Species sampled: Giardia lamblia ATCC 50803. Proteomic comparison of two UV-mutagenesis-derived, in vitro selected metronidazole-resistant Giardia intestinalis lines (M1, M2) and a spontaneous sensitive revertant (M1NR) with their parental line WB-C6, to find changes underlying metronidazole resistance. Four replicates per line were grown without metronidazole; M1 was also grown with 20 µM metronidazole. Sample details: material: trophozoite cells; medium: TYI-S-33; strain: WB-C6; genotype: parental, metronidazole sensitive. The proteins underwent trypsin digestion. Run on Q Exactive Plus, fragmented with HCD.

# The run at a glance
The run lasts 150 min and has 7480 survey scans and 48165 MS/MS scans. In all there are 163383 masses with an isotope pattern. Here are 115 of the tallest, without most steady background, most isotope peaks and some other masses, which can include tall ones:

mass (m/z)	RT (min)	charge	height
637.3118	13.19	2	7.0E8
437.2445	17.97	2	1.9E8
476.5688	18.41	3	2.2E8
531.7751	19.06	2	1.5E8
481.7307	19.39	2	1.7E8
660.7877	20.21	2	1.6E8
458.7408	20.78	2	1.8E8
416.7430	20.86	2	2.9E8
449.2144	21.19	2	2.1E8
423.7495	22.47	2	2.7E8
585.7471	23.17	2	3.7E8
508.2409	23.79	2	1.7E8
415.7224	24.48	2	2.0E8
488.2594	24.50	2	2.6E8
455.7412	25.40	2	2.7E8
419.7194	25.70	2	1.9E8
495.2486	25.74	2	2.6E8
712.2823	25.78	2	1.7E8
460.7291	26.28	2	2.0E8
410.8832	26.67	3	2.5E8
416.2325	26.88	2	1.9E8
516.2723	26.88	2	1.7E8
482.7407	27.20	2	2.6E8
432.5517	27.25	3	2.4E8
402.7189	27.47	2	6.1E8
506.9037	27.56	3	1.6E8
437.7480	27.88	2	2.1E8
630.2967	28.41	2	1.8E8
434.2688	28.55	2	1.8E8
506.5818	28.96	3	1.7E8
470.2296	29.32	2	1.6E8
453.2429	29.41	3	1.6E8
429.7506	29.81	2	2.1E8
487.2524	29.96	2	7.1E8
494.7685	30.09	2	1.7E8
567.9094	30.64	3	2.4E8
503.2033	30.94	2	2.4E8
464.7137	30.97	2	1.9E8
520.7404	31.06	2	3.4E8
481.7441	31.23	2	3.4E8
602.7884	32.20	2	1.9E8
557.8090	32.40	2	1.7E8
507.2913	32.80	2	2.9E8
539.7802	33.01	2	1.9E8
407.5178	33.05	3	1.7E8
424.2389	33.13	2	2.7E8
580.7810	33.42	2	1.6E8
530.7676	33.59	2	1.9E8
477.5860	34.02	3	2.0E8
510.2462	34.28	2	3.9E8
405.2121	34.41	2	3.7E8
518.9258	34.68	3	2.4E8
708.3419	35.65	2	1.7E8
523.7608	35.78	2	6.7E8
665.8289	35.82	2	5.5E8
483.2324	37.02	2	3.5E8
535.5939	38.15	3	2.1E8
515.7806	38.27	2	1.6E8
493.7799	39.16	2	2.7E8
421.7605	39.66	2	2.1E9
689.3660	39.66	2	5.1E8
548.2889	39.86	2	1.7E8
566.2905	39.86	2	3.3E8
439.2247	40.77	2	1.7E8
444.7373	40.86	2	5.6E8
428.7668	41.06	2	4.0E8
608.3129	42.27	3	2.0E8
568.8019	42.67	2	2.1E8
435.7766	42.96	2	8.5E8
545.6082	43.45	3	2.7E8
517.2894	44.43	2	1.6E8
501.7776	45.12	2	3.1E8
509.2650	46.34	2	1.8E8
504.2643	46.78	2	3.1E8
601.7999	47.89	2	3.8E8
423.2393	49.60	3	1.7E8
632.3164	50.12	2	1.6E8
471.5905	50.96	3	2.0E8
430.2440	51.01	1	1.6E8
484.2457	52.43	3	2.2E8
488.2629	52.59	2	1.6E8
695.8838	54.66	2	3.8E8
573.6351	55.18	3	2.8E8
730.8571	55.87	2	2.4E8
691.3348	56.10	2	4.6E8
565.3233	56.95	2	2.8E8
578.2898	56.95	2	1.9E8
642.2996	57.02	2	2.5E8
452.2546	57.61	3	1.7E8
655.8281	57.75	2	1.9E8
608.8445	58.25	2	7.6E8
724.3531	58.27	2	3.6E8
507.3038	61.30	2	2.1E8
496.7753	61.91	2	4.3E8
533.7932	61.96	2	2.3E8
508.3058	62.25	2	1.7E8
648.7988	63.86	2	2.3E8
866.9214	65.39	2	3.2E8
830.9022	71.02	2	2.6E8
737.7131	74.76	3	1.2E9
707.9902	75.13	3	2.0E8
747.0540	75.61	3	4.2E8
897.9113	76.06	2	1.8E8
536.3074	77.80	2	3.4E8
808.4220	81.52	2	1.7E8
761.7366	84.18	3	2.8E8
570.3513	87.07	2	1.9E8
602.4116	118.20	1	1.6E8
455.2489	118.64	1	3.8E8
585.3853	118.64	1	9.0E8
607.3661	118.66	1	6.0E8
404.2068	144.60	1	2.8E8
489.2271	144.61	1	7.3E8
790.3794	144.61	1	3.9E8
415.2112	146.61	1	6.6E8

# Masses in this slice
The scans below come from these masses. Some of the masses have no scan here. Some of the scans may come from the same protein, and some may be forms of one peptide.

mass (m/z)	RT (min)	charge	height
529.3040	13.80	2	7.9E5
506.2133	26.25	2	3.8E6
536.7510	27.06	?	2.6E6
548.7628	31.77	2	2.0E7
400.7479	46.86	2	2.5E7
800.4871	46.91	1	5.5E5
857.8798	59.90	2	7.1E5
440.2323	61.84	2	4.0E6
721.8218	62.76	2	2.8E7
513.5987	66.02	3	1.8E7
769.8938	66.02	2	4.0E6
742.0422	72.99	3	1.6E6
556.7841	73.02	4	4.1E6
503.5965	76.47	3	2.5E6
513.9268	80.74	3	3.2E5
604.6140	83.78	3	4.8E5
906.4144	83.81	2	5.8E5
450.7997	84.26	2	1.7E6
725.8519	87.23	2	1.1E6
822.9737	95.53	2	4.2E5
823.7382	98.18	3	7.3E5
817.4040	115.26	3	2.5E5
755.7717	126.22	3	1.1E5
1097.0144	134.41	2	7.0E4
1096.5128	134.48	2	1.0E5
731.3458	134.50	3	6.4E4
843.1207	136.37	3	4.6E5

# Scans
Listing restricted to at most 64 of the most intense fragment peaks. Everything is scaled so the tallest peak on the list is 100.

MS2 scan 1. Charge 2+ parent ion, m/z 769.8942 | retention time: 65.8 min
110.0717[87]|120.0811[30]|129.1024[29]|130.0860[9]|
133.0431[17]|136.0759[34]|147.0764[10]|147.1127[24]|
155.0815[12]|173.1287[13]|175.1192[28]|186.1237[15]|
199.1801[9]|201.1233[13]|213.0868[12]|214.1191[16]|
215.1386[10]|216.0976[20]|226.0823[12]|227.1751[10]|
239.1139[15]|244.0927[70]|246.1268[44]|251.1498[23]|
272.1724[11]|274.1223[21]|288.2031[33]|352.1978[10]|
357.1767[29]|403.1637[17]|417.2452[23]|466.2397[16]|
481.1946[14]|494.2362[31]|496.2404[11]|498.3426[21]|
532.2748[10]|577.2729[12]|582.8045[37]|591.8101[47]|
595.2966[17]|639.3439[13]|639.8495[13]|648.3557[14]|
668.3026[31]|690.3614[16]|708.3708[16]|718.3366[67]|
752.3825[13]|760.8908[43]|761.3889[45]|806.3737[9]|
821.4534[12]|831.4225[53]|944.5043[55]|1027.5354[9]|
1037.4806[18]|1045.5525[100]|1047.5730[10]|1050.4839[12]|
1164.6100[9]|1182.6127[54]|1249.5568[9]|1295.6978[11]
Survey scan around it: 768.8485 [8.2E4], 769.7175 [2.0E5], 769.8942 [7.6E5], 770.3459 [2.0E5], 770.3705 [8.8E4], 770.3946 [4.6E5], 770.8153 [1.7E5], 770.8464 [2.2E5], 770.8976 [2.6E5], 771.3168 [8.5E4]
Peptide: NELHTLLGEDELR (confidence 99%)
Source protein: ADP-ribosylation factor (P26991)
What each peak is: y9 (1045.5525); Imm-H (110.0717); b2 (244.0927); y6 (718.3366); y8 (944.5043); y10 (1182.6127); y7 (831.4225); y10 2+ (591.8101); precursor-NH3 2+ (761.3889); precursor-H2O 2+ (760.8908); y10-H2O 2+ (582.8045); y2 (288.2031); b4 (494.2362); b3 (357.1767); y1 (175.1192); y3 (417.2452); LH internal (251.1498); a2 (216.0976); b6 (708.3708); a4 (466.2397); b6-H2O (690.3614); HT internal (239.1139); y11 2+ (648.3557); y11-H2O 2+ iso1 (639.8495); y11-H2O 2+ (639.3439); b2-H2O (226.0823); b7 (821.4534); b5-H2O (577.2729); y11 (1295.6978); LL internal (227.1751); y4 (532.2748); TL internal (215.1386); LHT internal (352.1978); LL-CO internal (199.1801); y10-H2O (1164.6100); y9-H2O (1027.5354)

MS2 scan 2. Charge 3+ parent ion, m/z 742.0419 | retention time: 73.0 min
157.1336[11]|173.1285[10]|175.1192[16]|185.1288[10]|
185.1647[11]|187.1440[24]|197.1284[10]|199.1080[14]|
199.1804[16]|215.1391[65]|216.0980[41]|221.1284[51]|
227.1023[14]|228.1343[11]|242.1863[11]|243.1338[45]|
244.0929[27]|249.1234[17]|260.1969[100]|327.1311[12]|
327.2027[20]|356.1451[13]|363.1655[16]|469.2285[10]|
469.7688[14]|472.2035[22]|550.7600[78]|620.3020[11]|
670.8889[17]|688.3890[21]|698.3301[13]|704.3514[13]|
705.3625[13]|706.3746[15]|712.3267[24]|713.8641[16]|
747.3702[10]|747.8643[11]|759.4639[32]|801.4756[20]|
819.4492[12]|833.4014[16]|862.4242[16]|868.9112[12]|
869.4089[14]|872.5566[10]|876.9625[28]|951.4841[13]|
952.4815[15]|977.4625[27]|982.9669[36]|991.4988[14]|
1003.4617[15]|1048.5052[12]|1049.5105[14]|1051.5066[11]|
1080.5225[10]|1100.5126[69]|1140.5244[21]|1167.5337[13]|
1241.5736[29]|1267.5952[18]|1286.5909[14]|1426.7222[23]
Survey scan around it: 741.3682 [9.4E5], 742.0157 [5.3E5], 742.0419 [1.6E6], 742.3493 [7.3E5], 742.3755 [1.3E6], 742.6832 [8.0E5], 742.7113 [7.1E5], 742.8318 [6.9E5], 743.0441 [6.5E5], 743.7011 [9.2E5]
Peptide: LENDPTKPDFEHIEALDLK (confidence 99%)
Source protein: Uridine kinase (GL50803_008217, A8BYJ2)
What each peak is: y2 (260.1969); a2 (215.1391); b2 (243.1338); b17 2+ (982.9669); y15 2+ (876.9625); b12 2+ (712.3267); y12 (1426.7222); b4 (472.2035); y6 (688.3890); b10-NH3 (1140.5244); PTK internal (327.2027); y7 (801.4756); y12 2+ (713.8641); y17 2+ (991.4988); y8 2+ (469.7688); b15 2+ iso1 (869.4089); b11 (1286.5909); y18 3+ (704.3514); NDP internal (327.1311); b15 2+ (868.9112); y2-H2O (242.1863)

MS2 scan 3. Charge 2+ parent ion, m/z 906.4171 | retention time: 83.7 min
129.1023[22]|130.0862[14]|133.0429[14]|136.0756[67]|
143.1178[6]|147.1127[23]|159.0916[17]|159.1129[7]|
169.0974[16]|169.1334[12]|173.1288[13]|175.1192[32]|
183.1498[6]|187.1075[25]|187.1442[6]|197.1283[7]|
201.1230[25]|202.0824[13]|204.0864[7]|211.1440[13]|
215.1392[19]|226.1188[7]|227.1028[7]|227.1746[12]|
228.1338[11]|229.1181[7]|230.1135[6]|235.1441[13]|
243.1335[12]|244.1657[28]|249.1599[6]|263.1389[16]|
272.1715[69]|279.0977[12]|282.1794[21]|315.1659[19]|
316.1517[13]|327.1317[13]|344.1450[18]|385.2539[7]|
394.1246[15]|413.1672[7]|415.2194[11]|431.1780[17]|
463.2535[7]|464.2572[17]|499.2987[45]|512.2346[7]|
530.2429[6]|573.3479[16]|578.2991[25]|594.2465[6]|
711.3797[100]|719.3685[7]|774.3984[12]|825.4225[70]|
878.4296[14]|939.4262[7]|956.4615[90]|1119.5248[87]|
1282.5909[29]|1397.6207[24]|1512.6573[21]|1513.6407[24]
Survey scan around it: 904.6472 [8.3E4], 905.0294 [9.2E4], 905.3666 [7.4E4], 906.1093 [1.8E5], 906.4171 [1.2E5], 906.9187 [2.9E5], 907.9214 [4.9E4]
Peptide: VSLDDYYMNPDNIPR (confidence 99%)
Source protein: Uridine kinase (GL50803_008217, A8BYJ2)
What each peak is: y6 (711.3797); y8 (956.4615); y9 (1119.5248); y7 (825.4225); y2 (272.1715); Imm-Y (136.0756); y4 (499.2987); y1 (175.1192); y10 (1282.5909); SL internal (201.1230); b2 (187.1075); y11 (1397.6207); b3-H2O (282.1794); LDD internal (344.1450); SLDD internal (431.1780); b2-H2O (169.0974); DDY internal (394.1246); IP internal (211.1440); SLD internal (316.1517); YY internal (327.1317); SL-CO internal (173.1288); DY internal (279.0977); b4 (415.2194); NI internal (228.1338); y3 (385.2539); LD internal (229.1181); b5-H2O (512.2346); a2 (159.1129); b5 (530.2429); IP-CO internal (183.1498)

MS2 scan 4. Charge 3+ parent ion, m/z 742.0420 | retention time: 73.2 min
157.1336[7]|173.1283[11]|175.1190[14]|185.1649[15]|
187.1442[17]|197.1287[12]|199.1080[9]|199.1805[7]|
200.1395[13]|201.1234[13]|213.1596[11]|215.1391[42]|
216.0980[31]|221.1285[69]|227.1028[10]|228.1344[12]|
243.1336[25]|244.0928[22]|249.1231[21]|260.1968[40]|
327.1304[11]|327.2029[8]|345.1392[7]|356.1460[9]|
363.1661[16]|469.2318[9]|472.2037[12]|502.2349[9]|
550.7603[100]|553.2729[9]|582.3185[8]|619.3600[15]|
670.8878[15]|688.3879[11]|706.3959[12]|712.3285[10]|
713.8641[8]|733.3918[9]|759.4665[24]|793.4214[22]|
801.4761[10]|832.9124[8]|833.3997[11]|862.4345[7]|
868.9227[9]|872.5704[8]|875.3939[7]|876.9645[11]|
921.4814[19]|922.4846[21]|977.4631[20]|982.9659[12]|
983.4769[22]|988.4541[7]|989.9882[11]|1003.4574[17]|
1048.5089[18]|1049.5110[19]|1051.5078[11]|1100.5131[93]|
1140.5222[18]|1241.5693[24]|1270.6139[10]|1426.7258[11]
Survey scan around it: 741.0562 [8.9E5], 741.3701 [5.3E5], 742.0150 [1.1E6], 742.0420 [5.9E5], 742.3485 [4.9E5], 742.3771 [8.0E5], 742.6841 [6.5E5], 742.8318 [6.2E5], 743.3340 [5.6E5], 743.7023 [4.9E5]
Same precursor as scan 2 and at about the same time. Recurring here: scan 2's b12 2+, b17 2+, y2, y6, y7, y12, y12 2+ and y15 2+.
Peptide: LENDPTKPDFEHIEALDLK (confidence 90%)
Source protein: Uridine kinase (GL50803_008217, A8BYJ2)
What each peak is: a2 (215.1391); y2 (260.1968); b2 (243.1336); b10-NH3 (1140.5222); b4 (472.2037); b17 2+ (982.9659); y12 (1426.7258); y6 (688.3879); NDP internal (327.1304); b14 2+ (833.3997); y15 2+ (876.9645); y7 (801.4761); b12 2+ (712.3285); y12 2+ (713.8641); PTK internal (327.2029)

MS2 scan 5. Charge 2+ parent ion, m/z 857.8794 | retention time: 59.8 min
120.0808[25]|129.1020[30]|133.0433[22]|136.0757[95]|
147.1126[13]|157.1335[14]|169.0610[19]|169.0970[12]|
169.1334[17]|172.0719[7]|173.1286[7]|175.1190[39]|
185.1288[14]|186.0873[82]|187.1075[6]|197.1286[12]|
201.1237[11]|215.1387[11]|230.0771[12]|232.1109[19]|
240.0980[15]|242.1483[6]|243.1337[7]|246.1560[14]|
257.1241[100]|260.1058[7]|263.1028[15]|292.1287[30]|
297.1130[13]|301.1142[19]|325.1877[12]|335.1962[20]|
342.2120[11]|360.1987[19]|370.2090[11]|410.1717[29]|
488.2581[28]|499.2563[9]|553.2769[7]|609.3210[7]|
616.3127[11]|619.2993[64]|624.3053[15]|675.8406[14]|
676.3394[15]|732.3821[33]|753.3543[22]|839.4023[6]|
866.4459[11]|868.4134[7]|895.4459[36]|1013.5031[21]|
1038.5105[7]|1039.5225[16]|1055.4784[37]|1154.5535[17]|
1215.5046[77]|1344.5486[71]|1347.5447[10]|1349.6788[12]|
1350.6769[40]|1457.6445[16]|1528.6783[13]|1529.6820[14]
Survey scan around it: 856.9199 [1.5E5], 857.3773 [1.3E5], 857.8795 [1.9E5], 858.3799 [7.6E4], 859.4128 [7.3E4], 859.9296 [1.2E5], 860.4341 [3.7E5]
Peptide: GQALEC[Carbamidomethyl]C[Carbamidomethyl]YIMQNAR selected as M+1 (confidence 99%)
Source protein: Uridine kinase (GL50803_008217, A8BYJ2)
What each peak is: b3 (257.1241); Imm-Y (136.0757); b2 (186.0873); y9 (1215.5046); y10 (1344.5486); y5 (619.2993); y1 (175.1190); y8 (1055.4784); y7 (895.4459); y6 (732.3821); y4 (488.2581); Imm-C(cam) (133.0433); MQ-CO internal (232.1109); y3 (360.1987); b2-NH3 (169.0610); y11 (1457.6445); b3-NH3 (240.0980); AL internal (185.1288); y2 (246.1560); y12 iso1 (1529.6820); AL-CO internal (157.1335); y12 (1528.6783); a4 (342.2120); LE-CO internal (215.1387); b4 (370.2090); b5 (499.2563); MQ internal (260.1058); LE internal (243.1337)

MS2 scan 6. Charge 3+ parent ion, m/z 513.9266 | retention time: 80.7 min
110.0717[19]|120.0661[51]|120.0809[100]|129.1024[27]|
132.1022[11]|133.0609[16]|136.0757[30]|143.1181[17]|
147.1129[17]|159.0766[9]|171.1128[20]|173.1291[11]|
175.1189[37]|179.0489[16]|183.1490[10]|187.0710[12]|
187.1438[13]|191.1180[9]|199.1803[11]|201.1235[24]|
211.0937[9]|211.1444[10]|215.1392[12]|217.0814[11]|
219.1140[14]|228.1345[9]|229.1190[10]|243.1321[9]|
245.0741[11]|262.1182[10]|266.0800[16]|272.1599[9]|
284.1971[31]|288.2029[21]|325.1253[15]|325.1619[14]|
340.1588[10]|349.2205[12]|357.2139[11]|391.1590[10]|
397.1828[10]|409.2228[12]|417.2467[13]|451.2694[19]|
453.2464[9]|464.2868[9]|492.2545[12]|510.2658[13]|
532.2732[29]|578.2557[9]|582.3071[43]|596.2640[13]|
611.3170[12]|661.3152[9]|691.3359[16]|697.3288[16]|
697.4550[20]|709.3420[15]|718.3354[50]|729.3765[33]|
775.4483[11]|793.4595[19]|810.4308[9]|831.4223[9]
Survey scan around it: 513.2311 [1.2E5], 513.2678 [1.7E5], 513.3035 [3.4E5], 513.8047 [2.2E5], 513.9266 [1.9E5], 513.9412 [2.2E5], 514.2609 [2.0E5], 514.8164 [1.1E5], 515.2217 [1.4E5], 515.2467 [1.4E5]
Compared with scan 1, the neutral mass is about 0.98 Da heavier. Recurring here: that scan's y1, y2, y3, y4, y6 and y7. Moved by the same mass: that scan's b2 to 245.0741, b6 to 709.3420.
Peptide: N[Deamidated]ELHTLLGEDELR (confidence 98%)
Source protein: ADP-ribosylation factor (P26991)
What each peak is: y6 (718.3354); y1 (175.1189); LLG internal (284.1971); y4 (532.2732); y2 (288.2029); Imm-H (110.0717); b6-H2O (691.3359); b6 (709.3420); b5 (596.2640); y3 (417.2467); b2 (245.0741); a2 (217.0814); y5 (661.3152); y7 (831.4223); b5-H2O (578.2557)

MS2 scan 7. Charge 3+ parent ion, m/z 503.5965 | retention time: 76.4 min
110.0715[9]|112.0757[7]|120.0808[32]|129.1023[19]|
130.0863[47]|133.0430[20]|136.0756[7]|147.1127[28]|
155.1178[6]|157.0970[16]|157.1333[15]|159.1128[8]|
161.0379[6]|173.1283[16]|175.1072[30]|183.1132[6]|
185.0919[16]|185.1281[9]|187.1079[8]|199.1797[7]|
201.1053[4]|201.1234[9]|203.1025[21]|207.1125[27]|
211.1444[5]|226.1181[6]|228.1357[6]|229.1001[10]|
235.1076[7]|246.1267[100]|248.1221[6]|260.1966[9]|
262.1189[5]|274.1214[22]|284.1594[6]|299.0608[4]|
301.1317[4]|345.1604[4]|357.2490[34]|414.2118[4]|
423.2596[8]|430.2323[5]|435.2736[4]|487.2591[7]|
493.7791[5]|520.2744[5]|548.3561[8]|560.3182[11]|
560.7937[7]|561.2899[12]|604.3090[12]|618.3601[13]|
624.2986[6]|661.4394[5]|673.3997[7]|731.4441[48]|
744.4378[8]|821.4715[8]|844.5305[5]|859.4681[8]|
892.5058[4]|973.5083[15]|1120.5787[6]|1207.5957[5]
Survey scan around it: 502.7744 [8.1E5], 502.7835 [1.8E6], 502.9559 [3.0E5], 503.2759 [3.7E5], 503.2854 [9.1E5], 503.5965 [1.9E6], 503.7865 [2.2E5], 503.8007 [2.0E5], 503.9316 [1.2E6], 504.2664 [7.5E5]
Peptide: TTVSFNDALHYLK (confidence 99%)
Source protein: Uridine kinase (GL50803_008217, A8BYJ2)
What each peak is: y1-NH3 (130.0863); Imm-F (120.0808); a2 (175.1072); y1 (147.1127); b2 (203.1025); y1-H2O (129.1023); b2-H2O (185.0919); y8 (973.5083); y10 2+ (604.3090); y4 (560.3182); Imm-H (110.0715); y2 (260.1966); y3 (423.2596); y6 (744.4378); y7 (859.4681); Imm-Y (136.0756); y8 2+ (487.2591); y9 2+ (560.7937); y5 (673.3997); b3-H2O (284.1594); y9 (1120.5787); y7 2+ (430.2323); LHY internal (414.2118)

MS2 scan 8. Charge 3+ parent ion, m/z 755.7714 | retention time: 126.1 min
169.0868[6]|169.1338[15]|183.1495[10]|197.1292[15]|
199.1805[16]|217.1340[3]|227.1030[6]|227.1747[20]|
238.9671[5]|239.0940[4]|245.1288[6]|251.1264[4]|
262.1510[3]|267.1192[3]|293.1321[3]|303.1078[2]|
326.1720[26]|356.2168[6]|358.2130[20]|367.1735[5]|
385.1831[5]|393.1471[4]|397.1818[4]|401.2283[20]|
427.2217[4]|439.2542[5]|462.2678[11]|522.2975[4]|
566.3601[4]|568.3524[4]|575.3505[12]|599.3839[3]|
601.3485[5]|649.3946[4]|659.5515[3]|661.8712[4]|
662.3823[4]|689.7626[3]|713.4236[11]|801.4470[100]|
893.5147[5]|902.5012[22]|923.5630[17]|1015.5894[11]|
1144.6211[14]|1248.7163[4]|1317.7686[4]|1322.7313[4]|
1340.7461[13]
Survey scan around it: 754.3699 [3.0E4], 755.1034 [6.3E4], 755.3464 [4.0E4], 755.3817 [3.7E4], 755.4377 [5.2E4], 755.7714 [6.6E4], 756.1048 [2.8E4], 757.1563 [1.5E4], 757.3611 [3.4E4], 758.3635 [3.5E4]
Peptide: LLEPFLPIPVELTPEISLSR selected as M+2 (confidence 99%)
Source protein: Uridine kinase (GL50803_008217, A8BYJ2)
What each peak is: y7 (801.4470); PVE internal (326.1720); y8 (902.5012); b2 (227.1747); y7 2+ (401.2283); y3-NH3 (358.2130); b8 (923.5630); a2 (199.1805); PV-CO internal (169.1338); PV internal (197.1292); y10 (1144.6211); y12 (1340.7461); y5 (575.3505); b6 (713.4236); y9 (1015.5894); y4 (462.2678); y2-NH3 (245.1288); EP internal (227.1030); b3 (356.2168); IPVE internal (439.2542); y12-H2O 2+ (661.8712); b11 (1248.7163); PIPVEL internal (649.3946); y12-H2O (1322.7313); PEIS internal (427.2217); PFLPI internal (568.3524); y2 (262.1510)

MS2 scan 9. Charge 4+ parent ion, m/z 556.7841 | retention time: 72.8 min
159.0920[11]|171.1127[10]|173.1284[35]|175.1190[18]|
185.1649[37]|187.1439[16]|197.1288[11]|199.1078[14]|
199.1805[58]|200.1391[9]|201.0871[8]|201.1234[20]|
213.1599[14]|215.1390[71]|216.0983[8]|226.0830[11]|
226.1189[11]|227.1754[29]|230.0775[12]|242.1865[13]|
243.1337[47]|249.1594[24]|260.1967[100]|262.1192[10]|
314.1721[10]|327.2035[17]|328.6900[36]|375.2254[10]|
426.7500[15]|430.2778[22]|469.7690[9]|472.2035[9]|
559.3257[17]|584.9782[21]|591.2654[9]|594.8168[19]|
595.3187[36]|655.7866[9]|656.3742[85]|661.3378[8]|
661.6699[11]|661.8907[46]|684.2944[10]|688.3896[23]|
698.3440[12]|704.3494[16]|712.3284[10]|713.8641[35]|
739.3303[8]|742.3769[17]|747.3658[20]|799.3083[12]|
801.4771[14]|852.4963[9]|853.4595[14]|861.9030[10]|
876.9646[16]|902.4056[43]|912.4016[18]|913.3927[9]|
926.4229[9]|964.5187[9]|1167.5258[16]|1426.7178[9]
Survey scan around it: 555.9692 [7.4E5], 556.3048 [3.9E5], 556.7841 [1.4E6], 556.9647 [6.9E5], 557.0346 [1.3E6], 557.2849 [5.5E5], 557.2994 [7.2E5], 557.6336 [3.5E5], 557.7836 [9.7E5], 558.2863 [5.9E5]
The same neutral mass as scan 4, in a different charge state and at about the same time. The peaks in common include scan 4's b4, b12 2+, y2, y6, y7, y12, y12 2+ and y15 2+.
Peptide: LENDPTKPDFEHIEALDLK (confidence 99%)
Source protein: Uridine kinase (GL50803_008217, A8BYJ2)
What each peak is: y2 (260.1967); a2 (215.1390); b2 (243.1337); y12 2+ (713.8641); y6 (688.3896); y15 3+ (584.9782); PTK internal (327.2035); y18 3+ (704.3494); y15 2+ (876.9646); y7 (801.4771); y2-H2O (242.1865); y17 3+ iso1 (661.6699); y3 (375.2254); IEA internal (314.1721); b12 2+ (712.3284); y8 2+ (469.7690); b4 (472.2035); y12 (1426.7178); y17 3+ (661.3378)

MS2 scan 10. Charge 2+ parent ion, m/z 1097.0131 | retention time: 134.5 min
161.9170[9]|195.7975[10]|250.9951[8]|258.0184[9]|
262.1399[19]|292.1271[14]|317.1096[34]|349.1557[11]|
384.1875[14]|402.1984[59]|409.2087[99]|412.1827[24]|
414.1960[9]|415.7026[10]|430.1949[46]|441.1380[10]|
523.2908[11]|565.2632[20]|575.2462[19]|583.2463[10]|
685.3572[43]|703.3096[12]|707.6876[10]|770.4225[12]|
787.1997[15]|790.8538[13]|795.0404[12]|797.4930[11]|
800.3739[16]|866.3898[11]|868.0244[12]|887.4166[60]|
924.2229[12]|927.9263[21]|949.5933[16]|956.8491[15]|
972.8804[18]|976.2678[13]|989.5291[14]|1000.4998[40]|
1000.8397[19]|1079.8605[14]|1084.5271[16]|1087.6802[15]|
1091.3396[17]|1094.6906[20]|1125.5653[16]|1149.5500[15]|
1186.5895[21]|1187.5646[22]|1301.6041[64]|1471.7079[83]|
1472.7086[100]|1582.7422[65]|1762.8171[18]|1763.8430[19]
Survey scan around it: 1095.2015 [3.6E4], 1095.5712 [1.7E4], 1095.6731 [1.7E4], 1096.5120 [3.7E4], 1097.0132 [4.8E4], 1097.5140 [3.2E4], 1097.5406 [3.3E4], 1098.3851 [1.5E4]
Peptide: SGDGLYQGLDWLSDYIFDK selected as M+1 (confidence 99%)
Source protein: ADP-ribosylation factor (P26991)
What each peak is: y12 iso1 (1472.7086); y3 (409.2087); y12 (1471.7079); y13-NH3 (1582.7422); y10 (1301.6041); y7 (887.4166); a5 (402.1984); b5 (430.1949); y5 (685.3572); y8 (1000.4998); b4 (317.1096); b5-H2O (412.1827); y9 (1186.5895); b6-H2O (575.2462); y2 (262.1399); YQ internal (292.1271); b7-H2O (703.3096); QGLD internal (414.1960)

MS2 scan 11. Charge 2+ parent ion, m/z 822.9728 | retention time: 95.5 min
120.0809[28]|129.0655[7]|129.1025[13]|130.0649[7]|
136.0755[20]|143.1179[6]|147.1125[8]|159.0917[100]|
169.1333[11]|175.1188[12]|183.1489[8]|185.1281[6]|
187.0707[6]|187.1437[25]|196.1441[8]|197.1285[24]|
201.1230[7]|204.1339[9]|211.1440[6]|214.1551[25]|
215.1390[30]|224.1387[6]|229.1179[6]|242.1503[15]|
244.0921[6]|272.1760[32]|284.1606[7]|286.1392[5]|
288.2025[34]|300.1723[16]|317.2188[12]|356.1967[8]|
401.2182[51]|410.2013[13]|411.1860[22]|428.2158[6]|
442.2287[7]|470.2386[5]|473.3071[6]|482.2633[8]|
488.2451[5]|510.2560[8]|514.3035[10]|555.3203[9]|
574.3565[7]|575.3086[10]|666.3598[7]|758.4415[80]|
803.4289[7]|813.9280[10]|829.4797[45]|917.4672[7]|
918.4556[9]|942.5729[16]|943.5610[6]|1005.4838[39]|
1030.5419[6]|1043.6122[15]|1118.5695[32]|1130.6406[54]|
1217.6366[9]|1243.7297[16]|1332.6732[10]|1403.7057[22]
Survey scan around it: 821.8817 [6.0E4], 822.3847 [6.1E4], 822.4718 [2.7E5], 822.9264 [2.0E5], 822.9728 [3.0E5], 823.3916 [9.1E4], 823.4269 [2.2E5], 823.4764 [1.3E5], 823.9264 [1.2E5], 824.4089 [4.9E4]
Peptide: TLWISTLAPSTGVLGK selected as M+1 (confidence 99%)
Source protein: Uridine kinase (GL50803_008217, A8BYJ2)
What each peak is: Imm-W (159.0917); y8 (758.4415); y12 (1130.6406); b3 (401.2182); y9 (829.4797); LW-CO internal (272.1760); b2 (215.1390); a2 (187.1437); b2-H2O (197.1285); y13 (1243.7297); LW internal (300.1723); y11 (1043.6122); y1-H2O (129.1025); y3 (317.2188); b4 (514.3035); y2 (204.1339); y1 (147.1125); y6 (574.3565); IS internal (201.1230); PSTGV internal (442.2287); LA internal (185.1281); y5 (473.3071); PST internal (286.1392)

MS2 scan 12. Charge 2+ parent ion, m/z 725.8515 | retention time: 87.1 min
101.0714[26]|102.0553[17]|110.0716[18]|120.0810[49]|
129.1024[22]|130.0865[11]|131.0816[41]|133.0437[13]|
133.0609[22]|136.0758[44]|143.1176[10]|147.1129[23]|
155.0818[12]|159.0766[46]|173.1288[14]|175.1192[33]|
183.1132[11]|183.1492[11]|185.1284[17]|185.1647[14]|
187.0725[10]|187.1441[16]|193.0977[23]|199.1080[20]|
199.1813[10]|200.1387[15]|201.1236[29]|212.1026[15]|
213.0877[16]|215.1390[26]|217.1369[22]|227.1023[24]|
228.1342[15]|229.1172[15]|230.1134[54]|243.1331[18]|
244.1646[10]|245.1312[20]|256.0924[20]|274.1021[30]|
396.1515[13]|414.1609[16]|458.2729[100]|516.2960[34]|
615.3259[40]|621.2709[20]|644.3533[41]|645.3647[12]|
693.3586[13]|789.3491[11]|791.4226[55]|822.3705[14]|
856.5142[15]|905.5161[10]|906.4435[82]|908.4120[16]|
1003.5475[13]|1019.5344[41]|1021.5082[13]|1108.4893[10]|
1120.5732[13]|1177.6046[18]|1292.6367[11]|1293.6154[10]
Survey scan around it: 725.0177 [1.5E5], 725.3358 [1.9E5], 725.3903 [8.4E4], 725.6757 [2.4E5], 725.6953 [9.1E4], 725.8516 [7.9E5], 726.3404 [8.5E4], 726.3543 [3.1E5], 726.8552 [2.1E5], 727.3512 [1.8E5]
Peptide: SADGTLDFWPSVR (confidence 99%)
Source protein: Uridine kinase (GL50803_008217, A8BYJ2)
What each peak is: y4 (458.2729); y7 (906.4435); y6 (791.4226); Imm-F (120.0810); b2 (159.0766); a2 (131.0816); y5 (644.3533); y8 (1019.5344); y1 (175.1192); b3 (274.1021); LD-CO internal (201.1236); TL internal (215.1390); b3-H2O (256.0924); y10 (1177.6046); TL-CO internal (187.1441); b5-H2O (414.1609); LD internal (229.1172); y9 (1120.5732); y11 (1292.6367); b8-H2O (789.3491); AD internal (187.0725)

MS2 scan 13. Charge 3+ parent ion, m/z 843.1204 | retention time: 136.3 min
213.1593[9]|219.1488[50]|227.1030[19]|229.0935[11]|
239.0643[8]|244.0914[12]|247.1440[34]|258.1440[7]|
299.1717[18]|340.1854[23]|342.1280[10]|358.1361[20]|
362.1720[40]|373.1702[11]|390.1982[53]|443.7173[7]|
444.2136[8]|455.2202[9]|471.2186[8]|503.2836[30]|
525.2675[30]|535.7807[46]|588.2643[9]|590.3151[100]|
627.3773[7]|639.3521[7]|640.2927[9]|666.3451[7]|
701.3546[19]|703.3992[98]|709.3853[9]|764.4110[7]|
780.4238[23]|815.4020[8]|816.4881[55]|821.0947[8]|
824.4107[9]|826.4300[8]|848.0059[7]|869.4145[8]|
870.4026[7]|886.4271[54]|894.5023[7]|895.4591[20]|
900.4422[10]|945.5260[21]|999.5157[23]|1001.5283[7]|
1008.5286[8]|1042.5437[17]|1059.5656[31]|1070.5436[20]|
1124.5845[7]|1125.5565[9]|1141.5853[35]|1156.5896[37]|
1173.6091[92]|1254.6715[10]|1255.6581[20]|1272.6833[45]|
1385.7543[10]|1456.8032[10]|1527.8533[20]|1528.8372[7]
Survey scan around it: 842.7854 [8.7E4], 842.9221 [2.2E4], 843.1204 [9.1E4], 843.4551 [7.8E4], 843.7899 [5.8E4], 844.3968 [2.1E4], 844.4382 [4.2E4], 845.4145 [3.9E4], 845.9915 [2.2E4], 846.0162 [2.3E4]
Peptide: VFDPEINAIAALVNNEILSLNEK selected as M+1 (confidence 99%)
Source protein: Uridine kinase (GL50803_008217, A8BYJ2)
What each peak is: y5 (590.3151); y6 (703.3992); y10 (1173.6091); y7 (816.4881); b8 (886.4271); y3 (390.1982); a2 (219.1488); y11 (1272.6833); b3 (362.1720); y10-NH3 (1156.5896); b11 (1141.5853); b2 (247.1440); y9 (1059.5656); PEINA internal (525.2675); y4 (503.2836); PEI internal (340.1854); b9 (999.5157); y8 (945.5260); y11-NH3 (1255.6581); NNE internal (358.1361); y14 (1527.8533); b10 (1070.5436); b6 (701.3546); PE internal (227.1030); INA internal (299.1717); y9-NH3 (1042.5437); NE internal (244.0914); y3-NH3 (373.1702); NN internal (229.0935); b12 (1254.6715); y12 (1385.7543); DPE internal (342.1280); y13 (1456.8032); LV internal (213.1593); b5 (588.2643); NNEI internal (471.2186); b7 (815.4020); b8-NH3 (869.4145); y14 2+ (764.4110); y2-H2O (258.1440)

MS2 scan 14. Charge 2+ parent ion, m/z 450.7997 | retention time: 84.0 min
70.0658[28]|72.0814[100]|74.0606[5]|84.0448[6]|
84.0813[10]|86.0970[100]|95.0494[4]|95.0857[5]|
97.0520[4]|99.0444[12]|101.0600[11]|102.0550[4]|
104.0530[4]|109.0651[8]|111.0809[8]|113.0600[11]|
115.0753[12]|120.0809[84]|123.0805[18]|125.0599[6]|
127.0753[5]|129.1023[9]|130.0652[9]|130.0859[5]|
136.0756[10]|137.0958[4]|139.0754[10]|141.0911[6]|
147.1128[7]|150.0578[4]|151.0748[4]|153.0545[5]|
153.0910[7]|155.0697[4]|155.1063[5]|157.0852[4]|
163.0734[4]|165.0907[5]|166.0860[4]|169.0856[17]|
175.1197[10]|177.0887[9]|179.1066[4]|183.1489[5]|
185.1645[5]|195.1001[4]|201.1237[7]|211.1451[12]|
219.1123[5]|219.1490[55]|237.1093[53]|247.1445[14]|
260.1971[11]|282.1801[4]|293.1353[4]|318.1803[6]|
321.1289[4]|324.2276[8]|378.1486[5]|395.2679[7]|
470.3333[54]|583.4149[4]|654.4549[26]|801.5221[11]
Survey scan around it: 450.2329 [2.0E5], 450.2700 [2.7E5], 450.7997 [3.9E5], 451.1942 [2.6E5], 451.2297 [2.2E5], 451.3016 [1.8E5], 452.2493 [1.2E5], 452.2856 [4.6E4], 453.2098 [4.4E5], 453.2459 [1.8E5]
Peptide: VFAIPLLK (confidence 99%)
Source protein: Uridine kinase (GL50803_008217, A8BYJ2)
What each peak is: Imm-L/I (86.0970); Imm-V (72.0814); Imm-F (120.0809); a2 (219.1490); y4 (470.3333); Imm-P (70.0658); y6 (654.4549); b2 (247.1445); IP internal (211.1451); y2 (260.1971); y7 (801.5221); Imm-K-NH3 (84.0813); y1-H2O (129.1023); IPL internal (324.2276); y1 (147.1128); AIPL internal (395.2679); b3 (318.1803); y1-NH3 (130.0859); FA internal (219.1123); IP-CO internal (183.1489); y5 (583.4149); AIP internal (282.1801)

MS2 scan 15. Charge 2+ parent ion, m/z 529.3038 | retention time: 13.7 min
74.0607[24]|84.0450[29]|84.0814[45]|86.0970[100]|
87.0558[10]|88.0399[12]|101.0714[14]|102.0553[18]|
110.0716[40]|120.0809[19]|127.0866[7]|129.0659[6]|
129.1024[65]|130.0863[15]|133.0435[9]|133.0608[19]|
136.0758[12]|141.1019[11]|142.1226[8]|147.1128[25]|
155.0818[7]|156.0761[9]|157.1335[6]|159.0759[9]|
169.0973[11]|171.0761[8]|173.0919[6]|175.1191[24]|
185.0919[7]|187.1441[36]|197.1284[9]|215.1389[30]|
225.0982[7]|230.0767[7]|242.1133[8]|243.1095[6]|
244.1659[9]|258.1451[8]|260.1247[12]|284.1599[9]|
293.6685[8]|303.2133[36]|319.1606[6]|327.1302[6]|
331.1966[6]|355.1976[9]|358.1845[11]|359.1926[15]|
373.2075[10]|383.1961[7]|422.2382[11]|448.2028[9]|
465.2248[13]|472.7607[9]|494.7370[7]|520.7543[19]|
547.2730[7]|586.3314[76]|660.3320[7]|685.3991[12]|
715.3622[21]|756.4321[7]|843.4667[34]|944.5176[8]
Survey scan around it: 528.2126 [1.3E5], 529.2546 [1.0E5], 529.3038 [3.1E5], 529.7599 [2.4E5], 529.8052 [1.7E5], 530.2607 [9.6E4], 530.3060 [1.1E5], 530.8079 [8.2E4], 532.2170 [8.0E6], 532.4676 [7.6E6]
Peptide: ITSAVPADKR (confidence 99%)
Source protein: Uridine kinase (GL50803_008217, A8BYJ2)
What each peak is: Imm-L/I (86.0970); y5 (586.3314); Imm-K-NH3 (84.0814); y2 (303.2133); a2 (187.1441); y8 (843.4667); b2 (215.1389); y1 (175.1191); Imm-T (74.0607); TSAV internal (359.1926); y6 (685.3991); Imm-D (88.0399); TSA internal (260.1247); PA internal (169.0973); y8 2+ (422.2382); PA-CO internal (141.1019); b4 (373.2075); y9 2+ (472.7607); b4-H2O (355.1976); b3-H2O (284.1599); b2-H2O (197.1284); SA internal (159.0759); y9 (944.5176); TSA-H2O internal (242.1133); y5 2+ (293.6685); SAV internal (258.1451); y7 (756.4321)

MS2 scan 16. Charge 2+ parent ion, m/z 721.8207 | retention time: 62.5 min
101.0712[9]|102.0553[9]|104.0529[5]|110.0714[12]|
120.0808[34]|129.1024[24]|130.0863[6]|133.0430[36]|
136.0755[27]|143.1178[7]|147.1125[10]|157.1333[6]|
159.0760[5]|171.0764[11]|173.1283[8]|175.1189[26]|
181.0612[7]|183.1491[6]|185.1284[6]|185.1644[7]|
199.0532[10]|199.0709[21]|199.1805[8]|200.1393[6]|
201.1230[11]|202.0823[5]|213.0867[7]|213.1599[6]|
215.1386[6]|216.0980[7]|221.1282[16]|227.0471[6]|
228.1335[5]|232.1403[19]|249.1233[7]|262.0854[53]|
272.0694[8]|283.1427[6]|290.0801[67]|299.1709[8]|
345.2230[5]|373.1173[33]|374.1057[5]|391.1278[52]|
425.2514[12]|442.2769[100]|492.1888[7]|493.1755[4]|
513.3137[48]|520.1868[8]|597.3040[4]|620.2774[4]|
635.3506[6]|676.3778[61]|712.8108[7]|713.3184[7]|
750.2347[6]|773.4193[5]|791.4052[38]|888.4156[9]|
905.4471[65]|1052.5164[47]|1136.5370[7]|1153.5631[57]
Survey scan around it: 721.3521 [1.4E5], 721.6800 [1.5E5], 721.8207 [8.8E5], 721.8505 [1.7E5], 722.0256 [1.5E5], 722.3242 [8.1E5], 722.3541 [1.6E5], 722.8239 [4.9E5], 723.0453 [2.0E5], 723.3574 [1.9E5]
Peptide: no peptide assigned

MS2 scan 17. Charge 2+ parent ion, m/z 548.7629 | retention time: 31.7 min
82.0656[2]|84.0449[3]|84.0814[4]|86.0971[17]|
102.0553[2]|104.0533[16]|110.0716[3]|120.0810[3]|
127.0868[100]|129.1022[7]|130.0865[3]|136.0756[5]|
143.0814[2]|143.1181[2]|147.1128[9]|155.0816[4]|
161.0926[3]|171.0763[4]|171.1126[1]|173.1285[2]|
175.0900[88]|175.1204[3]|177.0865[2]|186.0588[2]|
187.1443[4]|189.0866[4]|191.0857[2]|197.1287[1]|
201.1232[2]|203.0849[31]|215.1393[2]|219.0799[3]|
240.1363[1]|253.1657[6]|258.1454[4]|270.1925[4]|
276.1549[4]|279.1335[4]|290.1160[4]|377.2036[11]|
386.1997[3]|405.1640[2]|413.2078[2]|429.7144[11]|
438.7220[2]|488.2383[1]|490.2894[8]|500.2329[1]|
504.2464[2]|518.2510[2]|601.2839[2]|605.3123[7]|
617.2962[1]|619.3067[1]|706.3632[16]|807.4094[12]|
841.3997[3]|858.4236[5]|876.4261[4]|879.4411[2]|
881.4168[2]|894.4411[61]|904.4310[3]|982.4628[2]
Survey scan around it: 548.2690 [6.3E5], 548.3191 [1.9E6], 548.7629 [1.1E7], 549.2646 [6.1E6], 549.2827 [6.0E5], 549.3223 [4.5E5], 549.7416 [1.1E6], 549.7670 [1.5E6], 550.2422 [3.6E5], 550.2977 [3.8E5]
Peptide: AMSTTDLTEK (confidence 99%)
Source protein: a variant or close relative of ADP-ribosylation factor (P26991)
What each peak is: a2 (175.0900); y8 (894.4411); b2 (203.0849); Imm-L/I (86.0971); Imm-M (104.0533); y6 (706.3632); y7 (807.4094); y3 (377.2036); y1 (147.1128); y4 (490.2894); y1-H2O (129.1022); y5 (605.3123); ST internal (189.0866); ST-H2O internal (171.0763); Imm-K-NH3 (84.0814); b3 (290.1160); y8-H2O (876.4261); y2 (276.1549); LT-CO internal (187.1443); y2-H2O (258.1454); Imm-E-H2O (84.0449); y1-NH3 (130.0865); MS internal (219.0799); ST-CO internal (161.0926); Imm-E (102.0553); y8-H2O 2+ (438.7220); LT internal (215.1393); STTD internal (405.1640); MS-CO internal (191.0857); LT-H2O internal (197.1287)

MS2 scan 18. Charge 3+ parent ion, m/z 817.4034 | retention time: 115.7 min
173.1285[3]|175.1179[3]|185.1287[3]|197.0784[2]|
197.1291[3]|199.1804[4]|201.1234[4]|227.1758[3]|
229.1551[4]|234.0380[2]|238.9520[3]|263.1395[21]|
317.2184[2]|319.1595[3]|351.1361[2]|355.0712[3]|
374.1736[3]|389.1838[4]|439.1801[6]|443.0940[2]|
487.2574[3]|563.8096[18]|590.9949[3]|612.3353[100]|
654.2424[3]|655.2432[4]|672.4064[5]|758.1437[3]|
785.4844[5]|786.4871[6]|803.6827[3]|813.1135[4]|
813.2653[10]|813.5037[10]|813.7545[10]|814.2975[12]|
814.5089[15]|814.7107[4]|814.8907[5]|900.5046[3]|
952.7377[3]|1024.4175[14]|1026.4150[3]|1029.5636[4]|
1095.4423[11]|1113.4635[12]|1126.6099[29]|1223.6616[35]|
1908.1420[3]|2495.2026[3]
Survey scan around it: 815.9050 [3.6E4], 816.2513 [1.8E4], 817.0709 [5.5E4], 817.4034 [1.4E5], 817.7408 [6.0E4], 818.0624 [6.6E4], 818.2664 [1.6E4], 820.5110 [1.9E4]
Peptide: none found

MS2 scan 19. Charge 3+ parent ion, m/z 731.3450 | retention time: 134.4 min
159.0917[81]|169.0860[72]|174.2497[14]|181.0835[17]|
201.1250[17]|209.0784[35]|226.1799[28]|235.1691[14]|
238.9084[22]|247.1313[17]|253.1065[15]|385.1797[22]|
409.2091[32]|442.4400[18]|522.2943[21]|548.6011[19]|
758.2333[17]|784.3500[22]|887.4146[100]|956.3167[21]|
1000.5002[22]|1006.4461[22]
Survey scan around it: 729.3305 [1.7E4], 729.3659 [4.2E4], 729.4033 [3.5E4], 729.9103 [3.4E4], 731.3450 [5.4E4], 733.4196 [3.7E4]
Peptide: SGDGLYQGLDWLSDYIFDK (confidence 90%)
Source protein: ADP-ribosylation factor (P26991)
What each peak is: y7 (887.4146); Imm-W (159.0917); y3 (409.2091); y8 (1000.5002); b10 (1006.4461); y4 (522.2943); LS internal (201.1250)

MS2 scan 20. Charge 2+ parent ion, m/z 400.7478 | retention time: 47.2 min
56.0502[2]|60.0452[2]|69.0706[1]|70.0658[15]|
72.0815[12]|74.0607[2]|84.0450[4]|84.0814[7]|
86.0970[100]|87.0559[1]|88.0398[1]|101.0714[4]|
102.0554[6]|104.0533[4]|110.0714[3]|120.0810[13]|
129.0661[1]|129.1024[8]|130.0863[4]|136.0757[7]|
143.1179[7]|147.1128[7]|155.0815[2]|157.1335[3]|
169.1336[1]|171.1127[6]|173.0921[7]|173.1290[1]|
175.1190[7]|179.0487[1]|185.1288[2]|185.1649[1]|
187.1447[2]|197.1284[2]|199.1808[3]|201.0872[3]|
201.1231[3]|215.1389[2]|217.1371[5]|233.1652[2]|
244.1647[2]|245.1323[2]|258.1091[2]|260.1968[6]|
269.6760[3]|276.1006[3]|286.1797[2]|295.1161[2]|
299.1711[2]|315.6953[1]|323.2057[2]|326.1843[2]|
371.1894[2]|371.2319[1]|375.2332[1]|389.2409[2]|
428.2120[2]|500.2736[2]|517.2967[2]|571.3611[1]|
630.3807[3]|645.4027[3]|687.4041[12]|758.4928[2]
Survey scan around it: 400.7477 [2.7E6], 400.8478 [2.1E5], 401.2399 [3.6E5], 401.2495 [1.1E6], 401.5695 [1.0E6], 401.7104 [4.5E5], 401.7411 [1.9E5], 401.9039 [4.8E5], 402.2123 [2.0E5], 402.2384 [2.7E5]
Peptide: LGLQELK (confidence 99%)
Source protein: ADP-ribosylation factor (P26991)
What each peak is: Imm-L/I (86.0970); y6 (687.4041); y1-H2O (129.1024); y1 (147.1128); a2 (143.1179); Imm-K-NH3 (84.0814); b2 (171.1127); y2 (260.1968); Imm-E (102.0554); Imm-E-H2O (84.0450); y1-NH3 (130.0863); Imm-Q (101.0714); y5 (630.3807); GLQE internal (428.2120); y4 (517.2967); GLQ internal (299.1711); y3 (389.2409); LQE internal (371.1894); QE internal (258.1091); y4-NH3 (500.2736); y5 2+ (315.6953); y3-H2O (371.2319)

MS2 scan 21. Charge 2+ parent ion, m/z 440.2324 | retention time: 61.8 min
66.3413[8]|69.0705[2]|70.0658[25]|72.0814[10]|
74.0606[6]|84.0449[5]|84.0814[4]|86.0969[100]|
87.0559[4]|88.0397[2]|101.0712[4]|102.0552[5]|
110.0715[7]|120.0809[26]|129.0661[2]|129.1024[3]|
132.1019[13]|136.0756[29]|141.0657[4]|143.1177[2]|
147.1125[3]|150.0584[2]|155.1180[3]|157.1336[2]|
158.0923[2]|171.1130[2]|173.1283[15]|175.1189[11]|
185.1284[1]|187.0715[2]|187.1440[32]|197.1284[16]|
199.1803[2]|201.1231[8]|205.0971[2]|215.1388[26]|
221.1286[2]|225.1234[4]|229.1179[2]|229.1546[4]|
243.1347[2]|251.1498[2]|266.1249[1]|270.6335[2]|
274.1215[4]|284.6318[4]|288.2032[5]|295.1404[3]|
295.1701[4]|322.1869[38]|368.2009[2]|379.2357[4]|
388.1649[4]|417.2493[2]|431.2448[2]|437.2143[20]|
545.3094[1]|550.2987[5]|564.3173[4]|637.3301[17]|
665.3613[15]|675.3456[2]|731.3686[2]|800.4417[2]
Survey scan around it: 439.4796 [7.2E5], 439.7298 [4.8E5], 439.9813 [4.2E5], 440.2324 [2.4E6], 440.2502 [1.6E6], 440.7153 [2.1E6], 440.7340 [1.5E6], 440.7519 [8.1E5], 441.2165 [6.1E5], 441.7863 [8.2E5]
Peptide: ELSIDFR (confidence 98%)
Source protein: Uridine kinase (GL50803_008217, A8BYJ2)
What each peak is: Imm-L/I (86.0969); y2 (322.1869); a2 (215.1388); Imm-F (120.0809); y3 (437.2143); y5 (637.3301); LS-CO internal (173.1283); y1 (175.1189); LS internal (201.1231); Imm-E-H2O (84.0449); a1 (102.0552); y4 (550.2987); b2-H2O (225.1234); Imm-D (88.0397); b2 (243.1347); y1-NH3 (158.0923); ID internal (229.1179)

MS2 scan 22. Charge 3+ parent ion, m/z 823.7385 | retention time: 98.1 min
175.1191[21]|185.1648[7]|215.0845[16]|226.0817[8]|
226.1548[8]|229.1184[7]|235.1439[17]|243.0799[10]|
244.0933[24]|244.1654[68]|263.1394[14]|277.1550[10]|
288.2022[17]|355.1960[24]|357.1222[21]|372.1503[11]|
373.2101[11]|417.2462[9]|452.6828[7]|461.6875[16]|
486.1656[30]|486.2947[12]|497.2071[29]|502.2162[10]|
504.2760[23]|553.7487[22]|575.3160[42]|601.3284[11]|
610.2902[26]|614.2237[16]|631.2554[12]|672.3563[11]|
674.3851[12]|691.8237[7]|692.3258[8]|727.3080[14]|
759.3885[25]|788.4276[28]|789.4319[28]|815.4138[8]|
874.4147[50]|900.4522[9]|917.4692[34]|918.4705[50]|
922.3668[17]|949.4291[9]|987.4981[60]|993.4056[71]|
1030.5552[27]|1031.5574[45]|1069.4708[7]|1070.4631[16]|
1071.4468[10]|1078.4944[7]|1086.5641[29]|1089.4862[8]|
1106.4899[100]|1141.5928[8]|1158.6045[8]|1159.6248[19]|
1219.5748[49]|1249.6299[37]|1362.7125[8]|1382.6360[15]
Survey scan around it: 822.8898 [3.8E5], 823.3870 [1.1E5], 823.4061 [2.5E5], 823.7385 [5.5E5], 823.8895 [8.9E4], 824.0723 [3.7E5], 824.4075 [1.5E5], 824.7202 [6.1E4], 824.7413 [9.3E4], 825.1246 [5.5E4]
Peptide: HYYQNTDALIYVIDSADLEPK selected as M+1 (confidence 99%)
Source protein: ADP-ribosylation factor (P26991)
What each peak is: b9 (1106.4899); b8 (993.4056); y2 (244.1654); y9 (987.4981); y8 (874.4147); b10 (1219.5748); y11 (1249.6299); y10 (1086.5641); b8 2+ (497.2071); b10 2+ (610.2902); y7 (759.3885); y3-H2O (355.1960); b9 2+ (553.7487); b7 (922.3668); YV-CO internal (235.1439); b7 2+ (461.6875); b11 (1382.6360); YV internal (263.1394); y4 (486.2947); y6 (672.3563); y3 (373.2101); IY internal (277.1550); y12 (1362.7125); b11 2+ iso1 (692.3258); y2-H2O (226.1548); b7-H2O 2+ (452.6828); ID internal (229.1184); a9 (1078.4944); b11 2+ (691.8237)

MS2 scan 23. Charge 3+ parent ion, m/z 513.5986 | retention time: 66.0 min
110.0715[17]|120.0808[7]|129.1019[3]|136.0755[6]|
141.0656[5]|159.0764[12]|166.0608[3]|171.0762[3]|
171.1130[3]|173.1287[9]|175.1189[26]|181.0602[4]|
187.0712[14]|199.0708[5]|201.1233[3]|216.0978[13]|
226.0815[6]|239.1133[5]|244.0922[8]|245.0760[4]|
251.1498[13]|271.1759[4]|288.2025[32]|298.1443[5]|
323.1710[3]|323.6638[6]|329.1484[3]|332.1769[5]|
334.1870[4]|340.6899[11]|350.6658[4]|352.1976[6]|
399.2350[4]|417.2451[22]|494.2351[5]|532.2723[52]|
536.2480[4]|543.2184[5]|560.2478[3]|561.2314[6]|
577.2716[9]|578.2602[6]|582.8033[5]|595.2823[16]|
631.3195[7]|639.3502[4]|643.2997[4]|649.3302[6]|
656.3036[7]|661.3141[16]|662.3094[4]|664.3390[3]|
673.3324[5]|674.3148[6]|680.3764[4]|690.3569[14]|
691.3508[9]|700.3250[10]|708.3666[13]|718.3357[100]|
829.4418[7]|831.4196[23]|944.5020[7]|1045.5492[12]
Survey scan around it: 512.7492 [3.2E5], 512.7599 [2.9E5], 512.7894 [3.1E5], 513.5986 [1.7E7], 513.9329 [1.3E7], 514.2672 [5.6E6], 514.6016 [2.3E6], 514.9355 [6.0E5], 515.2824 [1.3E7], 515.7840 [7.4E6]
The same neutral mass as scan 1, at another charge and at about the same time. The peaks in common include that scan's y1, y2, y3, y4, y6, y7, y8 and y9.
Peptide: NELHTLLGEDELR (confidence 99%)
Source protein: ADP-ribosylation factor (P26991)
What each peak is: y6 (718.3357); y4 (532.2723); y2 (288.2025); y1 (175.1189); y7 (831.4196); y3 (417.2451); Imm-H (110.0715); y5 (661.3141); b5 (595.2823); b6-H2O (690.3569); GE internal (187.0712); LH internal (251.1498); b6 (708.3666); a2 (216.0978); GE-CO internal (159.0764); y9 (1045.5492); y6-H2O (700.3250); b5-H2O (577.2716); b2 (244.0922); y8 (944.5020); b5-NH3 (578.2602); b2-H2O (226.0815); LHT internal (352.1976); HT internal (239.1133); y10-H2O 2+ (582.8033); b4 (494.2351); b5 2+ (298.1443); a6 (680.3764); y2-NH3 (271.1759); y5-H2O (643.2997); ED internal (245.0760); LHT-H2O internal (334.1870); y3-H2O (399.2350); y11-H2O 2+ (639.3502); y6-H2O 2+ (350.6658); LG internal (171.1130)

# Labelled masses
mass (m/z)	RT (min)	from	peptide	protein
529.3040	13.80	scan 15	ITSAVPADKR	Uridine kinase (A8BYJ2)
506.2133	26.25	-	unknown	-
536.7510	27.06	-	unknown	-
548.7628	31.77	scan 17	AMSTTDLTEK	a variant or close relative of ADP-ribosylation factor (P26991)
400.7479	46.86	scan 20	LGLQELK	ADP-ribosylation factor (P26991)
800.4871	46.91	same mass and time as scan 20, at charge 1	LGLQELK	ADP-ribosylation factor (P26991)
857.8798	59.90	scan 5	GQALEC[Carbamidomethyl]C[Carbamidomethyl]YIMQNAR selected as M+1	Uridine kinase (A8BYJ2)
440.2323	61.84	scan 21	ELSIDFR	Uridine kinase (A8BYJ2)
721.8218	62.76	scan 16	unknown	-
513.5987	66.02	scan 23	NELHTLLGEDELR	ADP-ribosylation factor (P26991)
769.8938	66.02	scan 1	NELHTLLGEDELR	ADP-ribosylation factor (P26991)
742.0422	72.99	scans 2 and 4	LENDPTKPDFEHIEALDLK	Uridine kinase (A8BYJ2)
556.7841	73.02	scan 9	LENDPTKPDFEHIEALDLK	Uridine kinase (A8BYJ2)
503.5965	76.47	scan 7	TTVSFNDALHYLK	Uridine kinase (A8BYJ2)
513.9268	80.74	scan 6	N[Deamidated]ELHTLLGEDELR	ADP-ribosylation factor (P26991)
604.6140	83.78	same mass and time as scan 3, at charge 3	VSLDDYYMNPDNIPR	Uridine kinase (A8BYJ2)
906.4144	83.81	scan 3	VSLDDYYMNPDNIPR	Uridine kinase (A8BYJ2)
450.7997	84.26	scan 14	VFAIPLLK	Uridine kinase (A8BYJ2)
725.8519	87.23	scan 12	SADGTLDFWPSVR	Uridine kinase (A8BYJ2)
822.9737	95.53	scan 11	TLWISTLAPSTGVLGK selected as M+1	Uridine kinase (A8BYJ2)
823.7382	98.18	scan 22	HYYQNTDALIYVIDSADLEPK selected as M+1	ADP-ribosylation factor (P26991)
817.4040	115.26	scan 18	unknown	-
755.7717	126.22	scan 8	LLEPFLPIPVELTPEISLSR selected as M+2	Uridine kinase (A8BYJ2)
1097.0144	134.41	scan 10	SGDGLYQGLDWLSDYIFDK selected as M+1	ADP-ribosylation factor (P26991)
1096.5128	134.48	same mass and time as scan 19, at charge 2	SGDGLYQGLDWLSDYIFDK	ADP-ribosylation factor (P26991)
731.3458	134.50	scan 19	SGDGLYQGLDWLSDYIFDK	ADP-ribosylation factor (P26991)
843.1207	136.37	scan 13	VFDPEINAIAALVNNEILSLNEK selected as M+1	Uridine kinase (A8BYJ2)

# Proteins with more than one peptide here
- Scans 1, 6, 10, 17, 19, 20, 22 and 23: 5 peptides of ADP-ribosylation factor (P26991) or of its close relatives.
- Scans 2, 3, 4, 5, 7, 8, 9, 11, 12, 13, 14, 15 and 21: 11 peptides of Uridine kinase (GL50803_008217, A8BYJ2). These scans cover residues 50-72, 111-124, 158-170, 198-220, 346-379, 432-441, 481-493, 524-531 and 549-568 of its 582 residues.